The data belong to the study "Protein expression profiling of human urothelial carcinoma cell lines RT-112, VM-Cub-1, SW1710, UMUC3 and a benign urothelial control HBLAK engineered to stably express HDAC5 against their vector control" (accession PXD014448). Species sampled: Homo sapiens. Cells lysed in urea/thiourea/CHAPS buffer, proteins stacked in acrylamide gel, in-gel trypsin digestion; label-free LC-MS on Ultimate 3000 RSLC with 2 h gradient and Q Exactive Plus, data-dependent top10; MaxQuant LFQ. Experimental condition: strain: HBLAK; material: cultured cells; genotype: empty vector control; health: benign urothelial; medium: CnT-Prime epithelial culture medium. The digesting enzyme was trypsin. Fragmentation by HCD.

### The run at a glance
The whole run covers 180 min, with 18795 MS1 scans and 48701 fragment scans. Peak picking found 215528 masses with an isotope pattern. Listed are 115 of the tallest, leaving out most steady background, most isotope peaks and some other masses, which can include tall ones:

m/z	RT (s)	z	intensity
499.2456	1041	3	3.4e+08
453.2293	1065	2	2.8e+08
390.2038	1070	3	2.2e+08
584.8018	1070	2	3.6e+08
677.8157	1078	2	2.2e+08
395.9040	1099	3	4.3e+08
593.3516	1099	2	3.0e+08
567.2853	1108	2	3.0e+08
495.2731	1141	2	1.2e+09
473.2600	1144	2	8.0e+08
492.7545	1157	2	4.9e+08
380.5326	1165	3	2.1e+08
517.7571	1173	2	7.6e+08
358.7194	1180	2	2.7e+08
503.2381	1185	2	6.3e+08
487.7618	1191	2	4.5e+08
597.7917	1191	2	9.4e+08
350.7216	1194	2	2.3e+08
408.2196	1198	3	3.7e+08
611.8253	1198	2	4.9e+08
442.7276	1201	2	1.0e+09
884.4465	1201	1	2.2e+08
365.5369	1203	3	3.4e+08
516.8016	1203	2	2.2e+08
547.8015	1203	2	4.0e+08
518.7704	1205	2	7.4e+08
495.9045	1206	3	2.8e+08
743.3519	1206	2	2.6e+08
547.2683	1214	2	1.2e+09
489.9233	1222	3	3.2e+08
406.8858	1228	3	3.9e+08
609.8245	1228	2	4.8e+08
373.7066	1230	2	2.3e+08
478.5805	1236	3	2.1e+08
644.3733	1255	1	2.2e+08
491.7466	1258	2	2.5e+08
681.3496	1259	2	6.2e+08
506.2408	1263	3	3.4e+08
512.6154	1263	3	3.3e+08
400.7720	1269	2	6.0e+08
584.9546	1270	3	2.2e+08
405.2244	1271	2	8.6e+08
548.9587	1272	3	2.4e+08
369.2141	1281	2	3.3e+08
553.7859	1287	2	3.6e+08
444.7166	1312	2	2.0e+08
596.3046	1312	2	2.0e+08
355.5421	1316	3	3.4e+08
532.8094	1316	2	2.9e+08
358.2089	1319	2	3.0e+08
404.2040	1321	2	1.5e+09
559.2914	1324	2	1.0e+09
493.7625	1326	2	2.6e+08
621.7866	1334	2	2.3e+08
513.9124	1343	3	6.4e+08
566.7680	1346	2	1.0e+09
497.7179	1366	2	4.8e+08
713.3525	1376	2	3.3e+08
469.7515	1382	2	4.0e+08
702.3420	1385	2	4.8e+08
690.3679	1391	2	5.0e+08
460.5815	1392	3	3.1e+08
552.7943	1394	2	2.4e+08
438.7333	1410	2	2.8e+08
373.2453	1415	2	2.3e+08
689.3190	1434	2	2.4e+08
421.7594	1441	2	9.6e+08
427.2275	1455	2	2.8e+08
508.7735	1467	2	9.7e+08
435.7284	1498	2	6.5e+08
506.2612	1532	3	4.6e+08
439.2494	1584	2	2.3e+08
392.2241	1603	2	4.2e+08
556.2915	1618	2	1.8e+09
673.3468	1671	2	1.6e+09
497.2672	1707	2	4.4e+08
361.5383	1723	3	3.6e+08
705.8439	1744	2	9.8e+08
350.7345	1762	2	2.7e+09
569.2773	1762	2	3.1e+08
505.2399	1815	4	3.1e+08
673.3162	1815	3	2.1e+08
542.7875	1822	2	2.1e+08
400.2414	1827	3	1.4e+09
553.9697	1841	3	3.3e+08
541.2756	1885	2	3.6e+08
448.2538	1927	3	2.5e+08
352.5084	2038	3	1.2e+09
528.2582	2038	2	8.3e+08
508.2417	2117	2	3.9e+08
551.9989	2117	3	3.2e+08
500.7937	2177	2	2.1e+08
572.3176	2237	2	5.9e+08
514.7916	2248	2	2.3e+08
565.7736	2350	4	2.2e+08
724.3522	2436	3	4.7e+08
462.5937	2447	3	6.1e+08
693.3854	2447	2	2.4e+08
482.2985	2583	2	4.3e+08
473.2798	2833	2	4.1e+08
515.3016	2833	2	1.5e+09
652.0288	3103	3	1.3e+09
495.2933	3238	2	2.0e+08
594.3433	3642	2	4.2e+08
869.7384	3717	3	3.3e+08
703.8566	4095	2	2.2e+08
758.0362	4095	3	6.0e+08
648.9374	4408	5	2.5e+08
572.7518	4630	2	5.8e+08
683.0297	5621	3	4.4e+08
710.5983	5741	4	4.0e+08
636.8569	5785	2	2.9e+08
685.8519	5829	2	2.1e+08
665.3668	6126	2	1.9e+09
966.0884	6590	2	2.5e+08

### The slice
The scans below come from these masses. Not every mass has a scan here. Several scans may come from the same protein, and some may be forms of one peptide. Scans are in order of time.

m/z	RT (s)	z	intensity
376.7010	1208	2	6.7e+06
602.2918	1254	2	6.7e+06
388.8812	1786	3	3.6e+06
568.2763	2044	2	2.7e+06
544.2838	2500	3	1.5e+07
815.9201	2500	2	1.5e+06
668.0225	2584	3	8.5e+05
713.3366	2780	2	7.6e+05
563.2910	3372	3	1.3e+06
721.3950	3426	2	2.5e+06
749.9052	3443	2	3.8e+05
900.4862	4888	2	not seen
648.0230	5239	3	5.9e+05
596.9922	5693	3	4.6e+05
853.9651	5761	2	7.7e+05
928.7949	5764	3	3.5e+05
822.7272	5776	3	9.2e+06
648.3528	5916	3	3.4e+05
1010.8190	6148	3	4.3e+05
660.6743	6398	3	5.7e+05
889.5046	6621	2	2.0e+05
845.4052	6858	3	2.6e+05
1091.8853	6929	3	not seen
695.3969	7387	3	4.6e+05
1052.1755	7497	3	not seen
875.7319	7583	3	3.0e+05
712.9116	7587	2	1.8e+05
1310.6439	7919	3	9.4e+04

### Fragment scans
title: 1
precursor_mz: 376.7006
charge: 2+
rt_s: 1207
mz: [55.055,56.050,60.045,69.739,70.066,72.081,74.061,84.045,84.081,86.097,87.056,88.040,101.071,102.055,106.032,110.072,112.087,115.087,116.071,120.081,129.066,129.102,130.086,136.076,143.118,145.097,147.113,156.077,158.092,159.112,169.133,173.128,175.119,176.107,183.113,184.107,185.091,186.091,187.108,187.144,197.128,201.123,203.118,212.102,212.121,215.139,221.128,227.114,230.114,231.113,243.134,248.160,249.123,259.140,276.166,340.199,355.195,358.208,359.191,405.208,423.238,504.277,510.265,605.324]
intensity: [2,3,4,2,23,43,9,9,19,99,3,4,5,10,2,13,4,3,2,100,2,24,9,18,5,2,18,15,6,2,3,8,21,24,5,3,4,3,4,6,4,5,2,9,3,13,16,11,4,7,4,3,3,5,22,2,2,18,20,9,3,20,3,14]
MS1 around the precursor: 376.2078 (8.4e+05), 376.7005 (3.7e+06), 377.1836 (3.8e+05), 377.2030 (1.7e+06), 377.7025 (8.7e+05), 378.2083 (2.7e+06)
Peptide: LESPVAH (0.90)
From: E3 ubiquitin-protein ligase synoviolin (SYVN1, Q86TM6)
Peak assignments: 156.08: y1, 227.11: y2, 423.24: y4, 212.12: y4²⁺, 510.27: y5, 243.13: b2, 215.14: a2, 355.20: int. SPVA, 60.05: imm S, 70.07: imm P, 72.08: imm V, 84.05: imm E-H2O, 86.10: imm L/I, 102.06: imm E, 110.07: imm H

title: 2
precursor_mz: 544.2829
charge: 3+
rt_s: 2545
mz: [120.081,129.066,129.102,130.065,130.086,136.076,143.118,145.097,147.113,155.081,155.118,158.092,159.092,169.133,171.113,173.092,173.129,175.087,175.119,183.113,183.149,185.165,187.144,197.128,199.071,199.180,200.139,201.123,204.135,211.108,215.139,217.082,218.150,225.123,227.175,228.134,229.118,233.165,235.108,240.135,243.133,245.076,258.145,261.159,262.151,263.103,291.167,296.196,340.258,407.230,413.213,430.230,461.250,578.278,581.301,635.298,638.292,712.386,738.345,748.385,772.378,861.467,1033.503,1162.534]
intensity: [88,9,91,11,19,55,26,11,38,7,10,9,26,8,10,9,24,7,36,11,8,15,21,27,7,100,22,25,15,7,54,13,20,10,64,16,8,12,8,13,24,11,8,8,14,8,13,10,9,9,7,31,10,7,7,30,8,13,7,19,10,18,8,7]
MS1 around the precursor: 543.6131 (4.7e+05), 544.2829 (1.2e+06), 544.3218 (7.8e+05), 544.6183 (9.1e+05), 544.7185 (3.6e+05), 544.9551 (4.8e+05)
Peptide: IIEIEDEAEKWQK (0.90)
From: Tripartite motif-containing protein 29 (TRIM29, Q14134)
Peak assignments: 147.11: y1, 461.25: y3, 1033.50: y8, 1162.53: y9, 227.18: b2, 129.10: y1-H2O, 130.09: y1-NH3, 258.15: y2-NH3, 199.18: a2, 159.09: imm W

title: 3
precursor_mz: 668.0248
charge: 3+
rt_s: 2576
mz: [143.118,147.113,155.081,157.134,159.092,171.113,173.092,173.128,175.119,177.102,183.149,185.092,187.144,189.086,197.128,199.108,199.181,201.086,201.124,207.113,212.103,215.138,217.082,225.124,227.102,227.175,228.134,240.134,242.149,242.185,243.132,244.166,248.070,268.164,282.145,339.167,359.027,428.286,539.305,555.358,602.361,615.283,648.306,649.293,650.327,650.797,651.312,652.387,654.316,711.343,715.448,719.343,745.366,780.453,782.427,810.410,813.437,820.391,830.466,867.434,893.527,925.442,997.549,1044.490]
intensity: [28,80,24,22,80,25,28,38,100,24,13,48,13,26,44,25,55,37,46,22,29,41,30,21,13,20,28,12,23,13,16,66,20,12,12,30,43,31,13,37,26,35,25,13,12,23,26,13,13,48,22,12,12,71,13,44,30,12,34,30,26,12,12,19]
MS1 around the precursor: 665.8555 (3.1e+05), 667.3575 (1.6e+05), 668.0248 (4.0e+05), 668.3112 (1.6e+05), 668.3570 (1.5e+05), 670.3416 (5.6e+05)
Peptide: (cam)-RPLDDGVGNQLGALVHQR (0.65)
From: Far upstream element-binding protein 3 (FUBP3, Q96I24), if the peptide is right
Peak assignments: 175.12: y1, 539.31: y4, 652.39: y5, 780.45: y7, 893.53: y8, 654.32: b5, 711.34: b6, 810.41: b7, 867.43: b8

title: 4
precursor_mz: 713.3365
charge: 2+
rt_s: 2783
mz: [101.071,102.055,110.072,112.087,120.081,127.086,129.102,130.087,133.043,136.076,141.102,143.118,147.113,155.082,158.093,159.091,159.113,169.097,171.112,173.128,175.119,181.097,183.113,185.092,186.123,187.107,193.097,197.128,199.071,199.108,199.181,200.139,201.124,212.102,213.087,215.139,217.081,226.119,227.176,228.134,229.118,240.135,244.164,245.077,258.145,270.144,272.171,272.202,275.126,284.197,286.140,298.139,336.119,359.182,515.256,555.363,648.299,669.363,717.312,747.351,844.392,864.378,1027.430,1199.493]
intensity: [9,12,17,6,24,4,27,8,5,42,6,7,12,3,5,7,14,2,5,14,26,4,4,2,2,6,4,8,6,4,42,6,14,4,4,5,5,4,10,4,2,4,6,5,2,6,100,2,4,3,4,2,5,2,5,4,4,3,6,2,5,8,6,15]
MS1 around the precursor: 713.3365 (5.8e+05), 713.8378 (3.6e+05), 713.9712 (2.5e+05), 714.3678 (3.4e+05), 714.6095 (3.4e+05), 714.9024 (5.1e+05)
Peptide: IIGDYFSDQDPR (0.99)
From: Integrator complex subunit 4 (INTS4, Q96HW7)
Peak assignments: 175.12: y1, 272.17: y2, 515.26: y4, 717.31: y6, 864.38: y7, 1027.43: y8, 1199.49: y10, 227.18: b2, 284.20: b3, 158.09: y1-NH3, 199.18: a2, 143.12: int. IG-CO, 171.11: int. IG, 185.09: int. DP-CO, 213.09: int. DP, 286.14: int. IGD, 336.12: int. GDY, 101.07: imm Q, 112.09: imm R-NH3, 120.08: imm F, 136.08: imm Y

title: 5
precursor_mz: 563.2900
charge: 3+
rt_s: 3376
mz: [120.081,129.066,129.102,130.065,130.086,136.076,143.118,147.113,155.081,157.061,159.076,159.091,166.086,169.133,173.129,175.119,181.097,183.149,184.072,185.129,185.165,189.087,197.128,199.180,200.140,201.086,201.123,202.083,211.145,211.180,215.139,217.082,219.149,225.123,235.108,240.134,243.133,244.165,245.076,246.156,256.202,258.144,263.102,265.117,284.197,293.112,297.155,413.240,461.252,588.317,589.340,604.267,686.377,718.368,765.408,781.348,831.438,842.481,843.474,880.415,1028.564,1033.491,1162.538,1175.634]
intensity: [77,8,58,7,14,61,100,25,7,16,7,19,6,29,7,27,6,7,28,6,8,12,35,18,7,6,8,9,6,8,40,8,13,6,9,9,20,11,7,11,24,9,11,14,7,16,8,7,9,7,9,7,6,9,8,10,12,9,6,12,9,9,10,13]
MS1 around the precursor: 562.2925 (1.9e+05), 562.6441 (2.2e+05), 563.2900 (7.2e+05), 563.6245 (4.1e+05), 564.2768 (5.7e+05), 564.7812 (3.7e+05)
Against scan 2, this peptide measures about 57.02 Da heavier. The peaks in common include that scan's y1, y3, y8 and y9. Moved by the same mass: that scan's b2 to 284.20.
Peptide: (cam)-IIEIEDEAEKWQK (0.70)
From: Tripartite motif-containing protein 29 (TRIM29, Q14134), if the peptide is right
Peak assignments: 147.11: y1, 461.25: y3, 589.34: y4, 1033.49: y8, 1162.54: y9, 284.20: b2, 413.24: b3, 129.10: y1-H2O, 130.09: y1-NH3, 258.14: y2-NH3, 143.12: a1, 256.20: a2, 159.09: imm W

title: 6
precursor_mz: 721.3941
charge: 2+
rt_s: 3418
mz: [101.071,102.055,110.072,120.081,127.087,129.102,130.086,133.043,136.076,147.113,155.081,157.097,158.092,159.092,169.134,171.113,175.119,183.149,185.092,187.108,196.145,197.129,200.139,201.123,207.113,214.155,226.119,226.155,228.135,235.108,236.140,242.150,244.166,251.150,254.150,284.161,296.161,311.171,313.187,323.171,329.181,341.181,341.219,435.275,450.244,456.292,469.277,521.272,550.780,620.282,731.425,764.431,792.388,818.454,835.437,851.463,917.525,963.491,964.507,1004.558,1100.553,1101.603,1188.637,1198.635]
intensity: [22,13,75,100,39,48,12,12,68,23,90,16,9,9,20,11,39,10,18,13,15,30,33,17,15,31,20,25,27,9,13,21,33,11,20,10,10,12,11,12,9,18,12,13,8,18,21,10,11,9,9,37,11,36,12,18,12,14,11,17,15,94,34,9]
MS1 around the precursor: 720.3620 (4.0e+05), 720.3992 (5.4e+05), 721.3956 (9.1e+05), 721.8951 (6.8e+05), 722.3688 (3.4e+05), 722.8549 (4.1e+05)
Peptide: GPVSPSVSFQPLAR (0.99)
From: Mitochondrial antiviral-signaling protein (MAVS, Q7Z434)
Peak assignments: 175.12: y1, 456.29: y4, 731.43: y6, 818.45: y7, 917.53: y8, 1004.56: y9, 1101.60: y10, 1188.64: y11, 155.08: b2, 254.15: b3, 341.18: b4, 158.09: y1-NH3, 236.14: b3-H2O, 323.17: b4-H2O, 127.09: a2, 226.16: a3, 313.19: a4, 284.16: int. PVS, 101.07: imm Q, 120.08: imm F

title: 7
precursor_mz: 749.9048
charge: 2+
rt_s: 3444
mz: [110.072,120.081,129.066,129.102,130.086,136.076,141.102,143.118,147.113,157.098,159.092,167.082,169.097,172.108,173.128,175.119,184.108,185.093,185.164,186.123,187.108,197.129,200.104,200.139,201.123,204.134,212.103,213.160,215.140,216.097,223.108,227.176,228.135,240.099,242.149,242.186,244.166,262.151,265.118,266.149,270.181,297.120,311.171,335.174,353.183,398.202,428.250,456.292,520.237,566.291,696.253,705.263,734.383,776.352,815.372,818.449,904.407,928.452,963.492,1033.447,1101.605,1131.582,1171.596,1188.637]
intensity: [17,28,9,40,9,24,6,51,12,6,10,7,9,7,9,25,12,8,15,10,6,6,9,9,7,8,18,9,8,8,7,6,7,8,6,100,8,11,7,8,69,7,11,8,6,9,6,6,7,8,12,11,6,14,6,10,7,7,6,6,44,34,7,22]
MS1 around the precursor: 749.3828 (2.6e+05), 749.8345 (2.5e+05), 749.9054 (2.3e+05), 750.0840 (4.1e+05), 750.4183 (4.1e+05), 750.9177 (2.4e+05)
Peptide: (cam)-GPVSPSVSFQPLAR (0.40)
From: Mitochondrial antiviral-signaling protein (MAVS, Q7Z434), if the peptide is right
Peak assignments: 175.12: y1, 456.29: y4, 818.45: y7, 1101.61: y10, 1188.64: y11, 212.10: b2, 311.17: b3, 398.20: b4, 184.11: a2, 120.08: imm F

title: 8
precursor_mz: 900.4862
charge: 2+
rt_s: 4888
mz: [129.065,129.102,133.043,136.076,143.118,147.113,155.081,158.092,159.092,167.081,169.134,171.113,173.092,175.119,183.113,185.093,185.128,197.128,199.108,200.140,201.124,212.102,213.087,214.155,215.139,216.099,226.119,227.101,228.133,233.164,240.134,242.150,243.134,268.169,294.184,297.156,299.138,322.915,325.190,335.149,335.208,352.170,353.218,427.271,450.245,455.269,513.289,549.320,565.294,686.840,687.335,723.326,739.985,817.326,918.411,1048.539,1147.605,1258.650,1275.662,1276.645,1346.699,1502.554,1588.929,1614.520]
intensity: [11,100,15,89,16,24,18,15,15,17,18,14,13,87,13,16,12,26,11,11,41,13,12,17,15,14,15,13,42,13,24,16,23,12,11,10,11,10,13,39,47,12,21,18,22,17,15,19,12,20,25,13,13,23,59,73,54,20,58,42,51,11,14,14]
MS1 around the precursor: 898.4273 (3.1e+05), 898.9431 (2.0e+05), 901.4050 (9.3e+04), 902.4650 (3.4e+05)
Peptide: (pyro)-QKLTAQVEQLEVFQR (0.99)
From: Nuclear mitotic apparatus protein 1 (NUMA1, Q14980)
Peak assignments: 175.12: y1, 450.25: y3, 549.32: y4, 1048.54: y8, 1147.61: y9, 1275.66: y10, 1346.70: y11, 240.13: b2, 353.22: b3, 158.09: y1-NH3, 565.29: y9-H2O²⁺, 1258.65: y10-NH3, 335.21: b3-H2O

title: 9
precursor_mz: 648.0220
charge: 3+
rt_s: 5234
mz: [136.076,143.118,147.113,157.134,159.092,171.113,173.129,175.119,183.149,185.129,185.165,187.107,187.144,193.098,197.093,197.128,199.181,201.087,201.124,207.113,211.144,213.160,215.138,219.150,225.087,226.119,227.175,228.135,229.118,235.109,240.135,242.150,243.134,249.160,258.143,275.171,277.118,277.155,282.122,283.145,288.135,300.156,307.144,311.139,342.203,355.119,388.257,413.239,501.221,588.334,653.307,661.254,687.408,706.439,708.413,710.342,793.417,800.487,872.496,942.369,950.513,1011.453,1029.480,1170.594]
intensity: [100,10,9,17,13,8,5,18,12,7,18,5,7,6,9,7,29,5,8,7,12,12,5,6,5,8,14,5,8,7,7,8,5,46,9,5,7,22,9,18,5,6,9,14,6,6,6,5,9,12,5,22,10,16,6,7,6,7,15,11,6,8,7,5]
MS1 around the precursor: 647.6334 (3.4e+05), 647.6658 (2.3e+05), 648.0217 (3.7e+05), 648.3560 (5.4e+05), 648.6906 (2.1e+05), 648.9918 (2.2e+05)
Peptide: LLC(cam)EHQFTIIVAELQK (0.99)
From: Nuclear pore complex protein Nup155 (NUP155, O75694)
Peak assignments: 147.11: y1, 275.17: y2, 388.26: y3, 588.33: y5, 687.41: y6, 800.49: y7, 227.18: b2, 653.31: b5, 1029.48: b8, 258.14: y2-NH3, 199.18: a2

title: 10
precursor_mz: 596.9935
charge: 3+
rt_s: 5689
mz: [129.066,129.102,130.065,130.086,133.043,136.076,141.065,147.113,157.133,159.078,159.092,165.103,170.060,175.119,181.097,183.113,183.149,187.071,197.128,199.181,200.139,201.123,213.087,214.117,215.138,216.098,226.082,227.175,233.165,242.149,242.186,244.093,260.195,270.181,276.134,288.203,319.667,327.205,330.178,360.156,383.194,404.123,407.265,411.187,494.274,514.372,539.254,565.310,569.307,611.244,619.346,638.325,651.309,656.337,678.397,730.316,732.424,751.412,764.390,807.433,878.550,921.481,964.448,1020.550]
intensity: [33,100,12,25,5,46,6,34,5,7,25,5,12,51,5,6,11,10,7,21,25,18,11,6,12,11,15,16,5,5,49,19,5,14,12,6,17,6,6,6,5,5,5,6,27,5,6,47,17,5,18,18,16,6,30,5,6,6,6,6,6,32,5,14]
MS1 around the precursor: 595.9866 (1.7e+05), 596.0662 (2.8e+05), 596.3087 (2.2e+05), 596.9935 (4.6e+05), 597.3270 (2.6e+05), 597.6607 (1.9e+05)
Peptide: (cam)-VIGNQSLVNELAFTAR (0.70)
From: Delta(3,5)-Delta(2,4)-dienoyl-CoA isomerase, mitochondrial (ECH1, Q13011), if the peptide is right
Peak assignments: 175.12: y1, 494.27: y4, 565.31: y5, 678.40: y6, 807.43: y7, 921.48: y8, 1020.55: y9, 270.18: b2, 327.21: b3, 569.31: b5, 656.34: b6, 330.18: y3-NH3, 165.10: y3-H2O²⁺, 638.33: b6-H2O, 751.41: b7-H2O, 129.10: a1, 242.19: a2, 183.11: int. SL-H2O, 201.12: int. SL, 214.12: int. VN, 216.10: int. QS, 226.08: int. NE-H2O, 244.09: int. NE

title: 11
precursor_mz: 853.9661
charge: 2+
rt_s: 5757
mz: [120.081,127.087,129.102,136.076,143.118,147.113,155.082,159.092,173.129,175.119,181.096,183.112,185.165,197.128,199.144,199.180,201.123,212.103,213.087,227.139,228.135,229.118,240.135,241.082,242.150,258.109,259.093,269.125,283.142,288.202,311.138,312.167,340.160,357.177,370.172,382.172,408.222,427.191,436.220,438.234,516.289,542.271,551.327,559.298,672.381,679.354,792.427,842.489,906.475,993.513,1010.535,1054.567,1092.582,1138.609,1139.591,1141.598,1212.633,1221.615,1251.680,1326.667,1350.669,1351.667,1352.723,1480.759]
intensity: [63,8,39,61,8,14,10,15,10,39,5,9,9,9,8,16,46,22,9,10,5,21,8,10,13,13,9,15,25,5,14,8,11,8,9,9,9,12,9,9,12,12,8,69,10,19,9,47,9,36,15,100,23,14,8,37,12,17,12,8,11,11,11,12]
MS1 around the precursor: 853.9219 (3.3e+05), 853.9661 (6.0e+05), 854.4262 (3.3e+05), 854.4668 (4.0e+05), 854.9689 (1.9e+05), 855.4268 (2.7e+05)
Peptide: LLGPNASPDGLIPWTR (0.99)
From: Signal transducer and activator of transcription 1-alpha/beta (STAT1, P42224)
Peak assignments: 175.12: y1, 559.30: y4, 672.38: y5, 842.49: y7, 1054.57: y9, 1141.60: y10, 1212.63: y11, 1326.67: y12, 1480.76: y14, 542.27: y4-NH3, 199.18: a2, 269.13: int. GPN, 340.16: int. GPNA, 370.17: int. PNAS, 159.09: imm W

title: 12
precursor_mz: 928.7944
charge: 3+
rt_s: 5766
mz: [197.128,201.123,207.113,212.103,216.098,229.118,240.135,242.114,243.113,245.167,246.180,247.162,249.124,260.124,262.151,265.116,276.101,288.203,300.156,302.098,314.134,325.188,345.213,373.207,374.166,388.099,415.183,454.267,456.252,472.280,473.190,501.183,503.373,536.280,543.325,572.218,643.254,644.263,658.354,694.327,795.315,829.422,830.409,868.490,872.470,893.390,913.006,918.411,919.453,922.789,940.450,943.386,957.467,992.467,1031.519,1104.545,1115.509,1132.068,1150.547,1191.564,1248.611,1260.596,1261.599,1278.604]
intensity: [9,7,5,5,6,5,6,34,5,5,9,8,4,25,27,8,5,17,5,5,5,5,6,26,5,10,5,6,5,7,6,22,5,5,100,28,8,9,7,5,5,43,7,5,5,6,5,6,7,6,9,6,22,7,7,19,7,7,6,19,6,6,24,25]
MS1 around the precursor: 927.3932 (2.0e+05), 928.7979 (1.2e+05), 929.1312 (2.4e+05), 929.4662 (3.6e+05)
Peptide: STALVVDGELYTGTVSSFQGNDPAISR (0.90)
From: Semaphorin-4B (SEMA4B, Q9NPR2)
Peak assignments: 262.15: y2, 543.33: y5, 658.35: y6, 829.42: y8, 957.47: y9, 1104.55: y10, 1191.56: y11, 1278.60: y12, 260.12: b3, 373.21: b4, 472.28: b5, 940.45: y9-NH3, 1260.60: y12-H2O, 1261.60: y12-NH3, 242.11: b3-H2O, 454.27: b5-H2O, 345.21: a4, 922.79: p-H2O³⁺, 201.12: int. TV, 265.12: int. YT, 300.16: int. GEL, 302.10: int. DGE, 415.18: int. DGEL

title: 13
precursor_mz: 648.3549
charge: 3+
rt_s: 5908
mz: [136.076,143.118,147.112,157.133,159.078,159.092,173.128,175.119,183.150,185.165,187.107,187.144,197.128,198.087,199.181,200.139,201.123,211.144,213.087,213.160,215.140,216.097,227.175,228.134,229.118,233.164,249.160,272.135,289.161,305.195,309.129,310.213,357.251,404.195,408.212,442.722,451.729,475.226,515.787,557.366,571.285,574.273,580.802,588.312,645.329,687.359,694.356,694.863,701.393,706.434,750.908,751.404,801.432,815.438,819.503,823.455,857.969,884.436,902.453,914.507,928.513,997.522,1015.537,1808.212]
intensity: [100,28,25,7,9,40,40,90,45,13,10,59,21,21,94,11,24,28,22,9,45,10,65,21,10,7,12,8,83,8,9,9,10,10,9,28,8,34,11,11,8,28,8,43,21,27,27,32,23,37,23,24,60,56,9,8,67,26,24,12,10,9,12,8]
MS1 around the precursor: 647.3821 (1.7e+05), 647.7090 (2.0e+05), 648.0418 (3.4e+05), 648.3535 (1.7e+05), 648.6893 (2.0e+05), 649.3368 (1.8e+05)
Peptide: (cam)-GGHPPAIQSLINLLADNR (0.50); GGH(cam)PPAIQSLINLLADNR (0.20)
From: Nuclear receptor coactivator 5 (NCOA5, Q9HCD5), if the peptide is right
Peak assignments under the best match: 175.12: y1, 289.16: y2, 475.23: y4, 588.31: y5, 701.39: y6, 815.44: y7, 928.51: y8, 309.13: b3, 574.27: b6, 687.36: b7, 408.21: b8²⁺, 902.45: b9, 451.73: b9²⁺, 1015.54: b10, 272.14: y2-NH3, 571.29: y5-NH3, 884.44: b9-H2O, 442.72: b9-H2O²⁺, 997.52: b10-H2O

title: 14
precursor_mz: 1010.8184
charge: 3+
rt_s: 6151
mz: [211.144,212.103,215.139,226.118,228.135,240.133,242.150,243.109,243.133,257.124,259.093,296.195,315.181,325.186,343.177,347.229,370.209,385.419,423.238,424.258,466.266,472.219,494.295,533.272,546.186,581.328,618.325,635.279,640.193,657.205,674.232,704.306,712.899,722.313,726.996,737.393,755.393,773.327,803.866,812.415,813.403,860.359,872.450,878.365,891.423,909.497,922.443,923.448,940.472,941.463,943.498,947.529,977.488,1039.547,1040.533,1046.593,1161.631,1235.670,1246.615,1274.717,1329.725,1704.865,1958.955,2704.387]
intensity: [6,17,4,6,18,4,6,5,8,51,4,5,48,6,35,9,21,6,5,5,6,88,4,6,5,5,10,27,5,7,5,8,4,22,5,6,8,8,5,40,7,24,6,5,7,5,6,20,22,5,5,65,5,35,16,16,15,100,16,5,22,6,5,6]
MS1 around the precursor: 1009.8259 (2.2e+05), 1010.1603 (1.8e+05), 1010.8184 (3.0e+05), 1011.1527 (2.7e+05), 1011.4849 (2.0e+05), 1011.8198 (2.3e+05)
Peptide: (cam)-VWEYSSSIQNSDNDLPVVQGSSSFSLK (0.40)
From: Tripartite motif-containing protein 29 (TRIM29, Q14134), if the peptide is right
Peak assignments: 347.23: y3, 494.30: y4, 581.33: y5, 755.39: y7, 812.42: y8, 940.47: y9, 1039.55: y10, 1235.67: y12, 343.18: b2, 472.22: b3, 635.28: b4, 722.31: b5, 923.45: y9-NH3, 704.31: b5-H2O, 878.37: b7-H2O, 315.18: a2, 211.14: int. LP, 228.14: int. VQ, 242.15: int. IQ, 243.11: int. QN, 296.20: int. PVV, 424.26: int. PVVQ

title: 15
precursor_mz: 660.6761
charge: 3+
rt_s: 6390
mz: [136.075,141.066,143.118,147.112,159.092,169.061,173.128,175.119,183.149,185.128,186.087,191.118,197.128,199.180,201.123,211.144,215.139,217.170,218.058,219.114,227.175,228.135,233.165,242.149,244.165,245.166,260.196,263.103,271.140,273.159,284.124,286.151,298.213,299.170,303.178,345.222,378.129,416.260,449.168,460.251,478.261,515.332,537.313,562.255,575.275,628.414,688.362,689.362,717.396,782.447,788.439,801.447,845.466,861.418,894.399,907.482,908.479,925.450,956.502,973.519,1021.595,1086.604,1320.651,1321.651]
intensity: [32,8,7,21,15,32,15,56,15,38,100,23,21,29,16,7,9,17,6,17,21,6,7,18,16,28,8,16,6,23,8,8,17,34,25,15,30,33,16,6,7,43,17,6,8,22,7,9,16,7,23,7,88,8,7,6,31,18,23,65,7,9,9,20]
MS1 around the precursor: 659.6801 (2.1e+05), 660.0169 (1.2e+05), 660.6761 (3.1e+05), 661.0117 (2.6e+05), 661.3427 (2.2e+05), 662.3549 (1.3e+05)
Peptide: GQIAFDDFIQGC(cam)IVLQR (0.99)
From: Programmed cell death protein 6 (PDCD6, O75340)
Peak assignments: 175.12: y1, 303.18: y2, 416.26: y3, 515.33: y4, 628.41: y5, 788.44: y6, 845.47: y7, 973.52: y8, 1086.60: y9, 186.09: b2, 299.17: b3, 894.40: b8, 286.15: y2-NH3, 956.50: y8-NH3, 169.06: b2-NH3, 185.13: int. IA, 191.12: int. AF-CO, 218.06: int. GC(cam), 219.11: int. AF, 242.15: int. QI, 263.10: int. FD, 378.13: int. FDD, 449.17: int. AFDD

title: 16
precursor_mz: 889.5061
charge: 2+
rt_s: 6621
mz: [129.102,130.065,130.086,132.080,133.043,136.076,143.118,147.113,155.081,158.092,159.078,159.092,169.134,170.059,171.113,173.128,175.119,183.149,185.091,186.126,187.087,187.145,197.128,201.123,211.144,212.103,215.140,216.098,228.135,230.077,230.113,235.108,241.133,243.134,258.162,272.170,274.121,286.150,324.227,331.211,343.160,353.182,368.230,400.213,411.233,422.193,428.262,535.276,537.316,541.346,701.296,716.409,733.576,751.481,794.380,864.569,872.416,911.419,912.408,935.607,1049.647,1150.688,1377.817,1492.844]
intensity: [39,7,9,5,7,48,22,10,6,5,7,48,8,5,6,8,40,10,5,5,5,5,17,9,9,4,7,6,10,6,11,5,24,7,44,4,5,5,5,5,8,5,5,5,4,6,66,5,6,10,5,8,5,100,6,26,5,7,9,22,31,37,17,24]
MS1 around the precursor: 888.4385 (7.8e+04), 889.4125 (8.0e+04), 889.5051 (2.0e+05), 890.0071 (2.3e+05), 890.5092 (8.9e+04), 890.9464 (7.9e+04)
Peptide: WVDGGLTNALPILPVGR (0.99)
From: Patatin-like phospholipase domain-containing protein 4 (PNPLA4, P41247)
Peak assignments: 175.12: y1, 331.21: y3, 428.26: y4, 541.35: y5, 751.48: y7, 864.57: y8, 935.61: y9, 1049.65: y10, 1150.69: y11, 1377.82: y14, 1492.84: y15, 286.15: b2, 158.09: y1-NH3, 411.23: y4-NH3, 258.16: a2, 143.12: int. GL-CO, 169.13: int. PV-CO, 171.11: int. GL, 183.15: int. LP-CO, 187.15: int. LT-CO, 197.13: int. PV, 211.14: int. LP, 215.14: int. LT, 216.10: int. TN, 228.14: int. GGL, 230.08: int. DGG, 324.23: int. LPI, 343.16: int. DGGL, 159.09: imm W

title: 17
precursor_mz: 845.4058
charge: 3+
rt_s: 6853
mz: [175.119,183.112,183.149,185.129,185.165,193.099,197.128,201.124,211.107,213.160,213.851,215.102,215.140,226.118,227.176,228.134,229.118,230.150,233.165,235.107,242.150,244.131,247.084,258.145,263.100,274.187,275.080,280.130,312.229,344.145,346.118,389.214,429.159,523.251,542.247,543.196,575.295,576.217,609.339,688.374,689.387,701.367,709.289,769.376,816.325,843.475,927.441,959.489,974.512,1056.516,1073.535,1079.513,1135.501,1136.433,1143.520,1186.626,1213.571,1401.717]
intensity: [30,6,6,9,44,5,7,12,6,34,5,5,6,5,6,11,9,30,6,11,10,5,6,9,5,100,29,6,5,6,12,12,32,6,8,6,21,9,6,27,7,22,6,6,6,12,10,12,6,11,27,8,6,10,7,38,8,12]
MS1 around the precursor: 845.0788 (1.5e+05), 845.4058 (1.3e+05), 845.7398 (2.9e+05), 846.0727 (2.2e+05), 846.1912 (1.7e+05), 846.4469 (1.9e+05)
Peptide: NC(cam)ATFNPTDDLVLNDGVLWDVR (0.99)
From: DDB1- and CUL4-associated factor 1 (DCAF1, Q9Y4B6)
Peak assignments: 175.12: y1, 274.19: y2, 389.21: y3, 575.30: y4, 688.37: y5, 959.49: y8, 1073.54: y9, 1186.63: y10, 275.08: b2, 346.12: b3, 1136.43: b10, 1056.52: y9-NH3, 429.16: b4-H2O, 576.22: b5-H2O, 247.08: a2, 185.17: int. LV-CO, 201.12: int. DL-CO, 213.16: int. LV, 215.10: int. DV, 228.13: int. LN, 229.12: int. DL, 344.15: int. DDL, 542.25: int. PTDDL

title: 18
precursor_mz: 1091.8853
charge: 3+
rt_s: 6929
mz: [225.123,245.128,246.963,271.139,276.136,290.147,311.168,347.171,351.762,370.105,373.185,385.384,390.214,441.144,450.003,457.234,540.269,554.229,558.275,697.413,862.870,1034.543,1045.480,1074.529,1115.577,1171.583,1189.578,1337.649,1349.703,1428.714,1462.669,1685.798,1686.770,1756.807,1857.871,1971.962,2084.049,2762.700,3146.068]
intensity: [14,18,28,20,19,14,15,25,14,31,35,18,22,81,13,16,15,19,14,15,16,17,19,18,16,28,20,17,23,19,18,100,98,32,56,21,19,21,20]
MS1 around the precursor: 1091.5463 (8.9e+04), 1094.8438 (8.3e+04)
Peptide: no confident match

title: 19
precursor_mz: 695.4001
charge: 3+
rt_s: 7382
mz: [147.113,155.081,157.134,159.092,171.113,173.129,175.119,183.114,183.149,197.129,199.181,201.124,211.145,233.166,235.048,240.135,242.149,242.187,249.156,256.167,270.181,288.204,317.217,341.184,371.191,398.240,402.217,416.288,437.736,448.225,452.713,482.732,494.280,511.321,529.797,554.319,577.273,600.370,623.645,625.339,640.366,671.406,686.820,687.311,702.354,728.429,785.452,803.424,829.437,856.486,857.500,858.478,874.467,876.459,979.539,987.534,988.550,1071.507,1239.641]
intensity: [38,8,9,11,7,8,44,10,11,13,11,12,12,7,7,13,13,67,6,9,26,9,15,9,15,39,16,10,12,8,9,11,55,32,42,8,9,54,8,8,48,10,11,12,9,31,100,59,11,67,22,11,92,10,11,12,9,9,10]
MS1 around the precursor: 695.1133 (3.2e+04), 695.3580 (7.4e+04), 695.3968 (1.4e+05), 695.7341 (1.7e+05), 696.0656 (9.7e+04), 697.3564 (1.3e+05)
Peptide: (cam)-LVQIEYALAAVAGGAPSVGIK (0.90)
From: Proteasome subunit alpha type-2 (PSMA2, P25787)
Peak assignments: 147.11: y1, 317.22: y3, 416.29: y4, 600.37: y6, 671.41: y7, 728.43: y8, 785.45: y9, 856.49: y10, 171.11: b1, 270.18: b2, 398.24: b3, 511.32: b4, 640.37: b5, 803.42: b6, 874.47: b7, 987.53: b8, 242.19: a2, 242.15: int. QI, 256.17: int. ALA, 341.18: int. PSVG, 371.19: int. QIE

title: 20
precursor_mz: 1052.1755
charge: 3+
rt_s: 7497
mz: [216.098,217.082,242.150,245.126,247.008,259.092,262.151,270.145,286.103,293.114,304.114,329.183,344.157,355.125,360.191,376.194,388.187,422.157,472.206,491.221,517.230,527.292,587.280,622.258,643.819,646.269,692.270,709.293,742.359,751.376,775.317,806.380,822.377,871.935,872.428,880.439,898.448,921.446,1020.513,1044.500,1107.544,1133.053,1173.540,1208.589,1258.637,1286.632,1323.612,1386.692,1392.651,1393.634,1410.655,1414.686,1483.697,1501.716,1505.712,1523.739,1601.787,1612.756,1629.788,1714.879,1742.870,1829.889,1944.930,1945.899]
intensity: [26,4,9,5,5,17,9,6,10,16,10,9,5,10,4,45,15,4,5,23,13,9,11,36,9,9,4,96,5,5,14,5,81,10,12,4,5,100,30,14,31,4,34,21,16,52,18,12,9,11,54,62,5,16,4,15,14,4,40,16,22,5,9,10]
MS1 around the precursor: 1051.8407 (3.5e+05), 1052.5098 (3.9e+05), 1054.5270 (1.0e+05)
Peptide: QLEMLSGDGVRLDSELRNMQDLVEDYK with an M+1 precursor (0.20); QLEMLSGDGVRLDSELRN(deam)MQDLVEDYK (0.10)
From: Keratin, type II cytoskeletal 72 (KRT72, Q14CN4) (or a close relative), a common contaminant, if the peptide is right
Peak assignments under the best match: 1410.66: y11, 1523.74: y12, 242.15: b2, 1414.69: b13, 1501.72: b14, 872.43: b16²⁺, 1392.65: y11-H2O, 1393.63: y11-NH3, 1505.71: y12-H2O, 1483.70: b14-H2O, 742.36: b14-H2O²⁺, 1612.76: b15-H2O, 1386.69: a13

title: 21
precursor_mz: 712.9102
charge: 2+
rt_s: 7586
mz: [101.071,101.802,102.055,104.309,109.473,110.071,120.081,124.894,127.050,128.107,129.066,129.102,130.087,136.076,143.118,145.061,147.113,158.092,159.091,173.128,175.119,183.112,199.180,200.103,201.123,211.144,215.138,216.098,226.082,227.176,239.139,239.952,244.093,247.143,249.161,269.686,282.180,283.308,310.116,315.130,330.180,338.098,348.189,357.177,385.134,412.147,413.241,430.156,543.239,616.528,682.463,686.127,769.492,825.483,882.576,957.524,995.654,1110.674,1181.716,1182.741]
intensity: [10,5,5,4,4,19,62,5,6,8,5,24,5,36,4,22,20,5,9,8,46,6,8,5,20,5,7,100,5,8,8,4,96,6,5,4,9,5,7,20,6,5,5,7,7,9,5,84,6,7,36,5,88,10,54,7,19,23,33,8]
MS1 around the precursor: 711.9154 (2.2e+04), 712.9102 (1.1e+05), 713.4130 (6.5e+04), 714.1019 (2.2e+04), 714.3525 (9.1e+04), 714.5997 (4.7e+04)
Peptide: (cam)-DAADLLSPLALLR (0.55); D(cam)AADLLSPLALLR (0.05)
From: Major facilitator superfamily domain-containing protein 10 (MFSD10, Q14728), if the peptide is right
Peak assignments under the best match: 175.12: y1, 682.46: y6, 769.49: y7, 882.58: y8, 995.65: y9, 1110.67: y10, 1181.72: y11, 244.09: b2, 315.13: b3, 430.16: b4, 543.24: b5, 158.09: y1-NH3, 226.08: b2-H2O, 412.15: b4-H2O, 145.06: a1, 216.10: a2, 173.13: int. LS-CO, 183.11: int. LS-H2O, 199.18: int. LL-CO, 201.12: int. LS, 211.14: int. PL, 227.18: int. LL, 282.18: int. PLA, 413.24: int. ADLL

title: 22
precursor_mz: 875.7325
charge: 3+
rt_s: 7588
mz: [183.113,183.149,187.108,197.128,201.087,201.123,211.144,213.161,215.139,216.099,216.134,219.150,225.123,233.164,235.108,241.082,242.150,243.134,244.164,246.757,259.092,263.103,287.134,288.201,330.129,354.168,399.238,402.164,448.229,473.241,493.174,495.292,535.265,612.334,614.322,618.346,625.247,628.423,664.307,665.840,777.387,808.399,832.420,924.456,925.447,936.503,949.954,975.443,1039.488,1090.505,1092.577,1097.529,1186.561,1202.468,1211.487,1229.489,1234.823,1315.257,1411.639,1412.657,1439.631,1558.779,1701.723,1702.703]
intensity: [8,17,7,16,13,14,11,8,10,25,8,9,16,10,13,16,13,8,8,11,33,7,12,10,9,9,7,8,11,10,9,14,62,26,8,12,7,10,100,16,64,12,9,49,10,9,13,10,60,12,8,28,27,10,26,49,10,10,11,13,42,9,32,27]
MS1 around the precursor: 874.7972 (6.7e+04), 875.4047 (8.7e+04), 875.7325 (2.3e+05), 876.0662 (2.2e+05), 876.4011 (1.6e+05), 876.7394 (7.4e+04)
Peptide: (pyro)-QLEEEDGSRDSPLFDFIESC(cam)LR (0.99)
From: Coatomer subunit gamma-1 (COPG1, Q9Y678)
Peak assignments: 288.20: y2, 448.23: y3, 535.27: y4, 664.31: y5, 777.39: y6, 924.46: y7, 1039.49: y8, 1186.56: y9, 949.95: y16²⁺, 225.12: b2, 354.17: b3, 1229.49: b11, 1439.63: b13, 1701.72: b15, 1211.49: b11-H2O, 197.13: a2, 1411.64: a13, 183.15: int. PL-CO, 211.14: int. PL, 215.14: int. LE-CO, 235.11: int. FD-CO, 241.08: int. EE-H2O, 243.13: int. LE, 259.09: int. EE, 263.10: int. FD, 473.24: int. PLFD

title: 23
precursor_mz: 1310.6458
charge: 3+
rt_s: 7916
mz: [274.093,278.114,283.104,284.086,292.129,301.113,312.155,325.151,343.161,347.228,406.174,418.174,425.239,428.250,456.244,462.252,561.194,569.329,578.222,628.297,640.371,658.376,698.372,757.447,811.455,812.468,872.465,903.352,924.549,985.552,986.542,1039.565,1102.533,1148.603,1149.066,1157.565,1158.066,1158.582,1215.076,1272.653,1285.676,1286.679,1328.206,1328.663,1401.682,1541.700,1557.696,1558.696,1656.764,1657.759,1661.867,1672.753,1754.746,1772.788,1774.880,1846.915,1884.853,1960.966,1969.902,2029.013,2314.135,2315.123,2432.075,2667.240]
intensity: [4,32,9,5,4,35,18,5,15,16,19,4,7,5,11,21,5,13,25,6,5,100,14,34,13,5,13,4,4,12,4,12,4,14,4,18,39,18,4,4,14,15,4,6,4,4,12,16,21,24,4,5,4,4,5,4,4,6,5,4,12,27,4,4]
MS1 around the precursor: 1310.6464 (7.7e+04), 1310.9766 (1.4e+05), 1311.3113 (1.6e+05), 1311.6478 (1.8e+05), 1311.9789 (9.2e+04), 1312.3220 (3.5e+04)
Peptide: (cam)-GYQGDPSSALLELLDPEQNANFLDHYLDVPVDLSK (0.35)
From: Lon protease homolog, mitochondrial (LONP1, P36776), if the peptide is right
Peak assignments: 347.23: y3, 462.25: y4, 658.38: y6, 757.45: y7, 872.47: y8, 985.55: y9, 1148.60: y10, 1285.68: y11, 1774.88: y15, 2314.14: y20, 1157.57: y20²⁺, 1215.08: y21²⁺, 278.11: b2, 406.17: b3, 578.22: b5, 640.37: y6-H2O, 1149.07: y20-NH3²⁺, 561.19: b5-NH3, 903.35: b9-NH3, 292.13: int. YQ, 301.11: int. QGD, 312.16: int. DVP, 343.16: int. PSSA, 425.24: int. LDVP, 456.24: int. PSSAL, 569.33: int. PSSALL, 1158.07: y20²⁺ 13C, 1286.68: y11 13C, 2315.12: y20 13C

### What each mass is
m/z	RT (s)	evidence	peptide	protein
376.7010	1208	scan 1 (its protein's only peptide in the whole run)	LESPVAH	SYVN1 (rests on one peptide)
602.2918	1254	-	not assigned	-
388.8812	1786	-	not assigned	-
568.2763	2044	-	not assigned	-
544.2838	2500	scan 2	IIEIEDEAEKWQK	TRIM29
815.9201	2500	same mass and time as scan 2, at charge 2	IIEIEDEAEKWQK	TRIM29
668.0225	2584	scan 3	(cam)-RPLDDGVGNQLGALVHQR (uncertain)	FUBP3, if the peptide is right
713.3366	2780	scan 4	IIGDYFSDQDPR	INTS4
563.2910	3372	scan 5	(cam)-IIEIEDEAEKWQK (uncertain)	TRIM29, if the peptide is right
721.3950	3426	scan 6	GPVSPSVSFQPLAR	MAVS
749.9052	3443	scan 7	(cam)-GPVSPSVSFQPLAR (only a guess)	MAVS, if the peptide is right
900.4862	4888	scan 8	(pyro)-QKLTAQVEQLEVFQR	NUMA1
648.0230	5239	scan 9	LLC(cam)EHQFTIIVAELQK	NUP155
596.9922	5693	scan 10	(cam)-VIGNQSLVNELAFTAR (uncertain)	ECH1, if the peptide is right
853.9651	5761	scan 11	LLGPNASPDGLIPWTR	STAT1
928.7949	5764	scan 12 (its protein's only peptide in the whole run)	STALVVDGELYTGTVSSFQGNDPAISR	SEMA4B (rests on one peptide)
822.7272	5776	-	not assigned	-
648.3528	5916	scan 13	(cam)-GGHPPAIQSLINLLADNR (only a guess)	NCOA5, if the peptide is right
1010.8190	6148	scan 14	(cam)-VWEYSSSIQNSDNDLPVVQGSSSFSLK (only a guess)	TRIM29, if the peptide is right
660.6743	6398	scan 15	GQIAFDDFIQGC(cam)IVLQR	PDCD6
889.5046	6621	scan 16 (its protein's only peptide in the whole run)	WVDGGLTNALPILPVGR	PNPLA4 (rests on one peptide)
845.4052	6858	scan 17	NC(cam)ATFNPTDDLVLNDGVLWDVR	DCAF1
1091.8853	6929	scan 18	not assigned	-
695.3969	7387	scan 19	(cam)-LVQIEYALAAVAGGAPSVGIK	PSMA2
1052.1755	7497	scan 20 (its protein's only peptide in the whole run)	QLEMLSGDGVRLDSELRNMQDLVEDYK with an M+1 precursor (only a guess)	KRT72 (or a close relative), a contaminant, if the peptide is right (rests on one peptide)
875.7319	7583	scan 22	(pyro)-QLEEEDGSRDSPLFDFIESC(cam)LR	COPG1
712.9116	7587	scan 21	(cam)-DAADLLSPLALLR (uncertain)	MFSD10, if the peptide is right
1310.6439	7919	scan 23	(cam)-GYQGDPSSALLELLDPEQNANFLDHYLDVPVDLSK (only a guess)	LONP1, if the peptide is right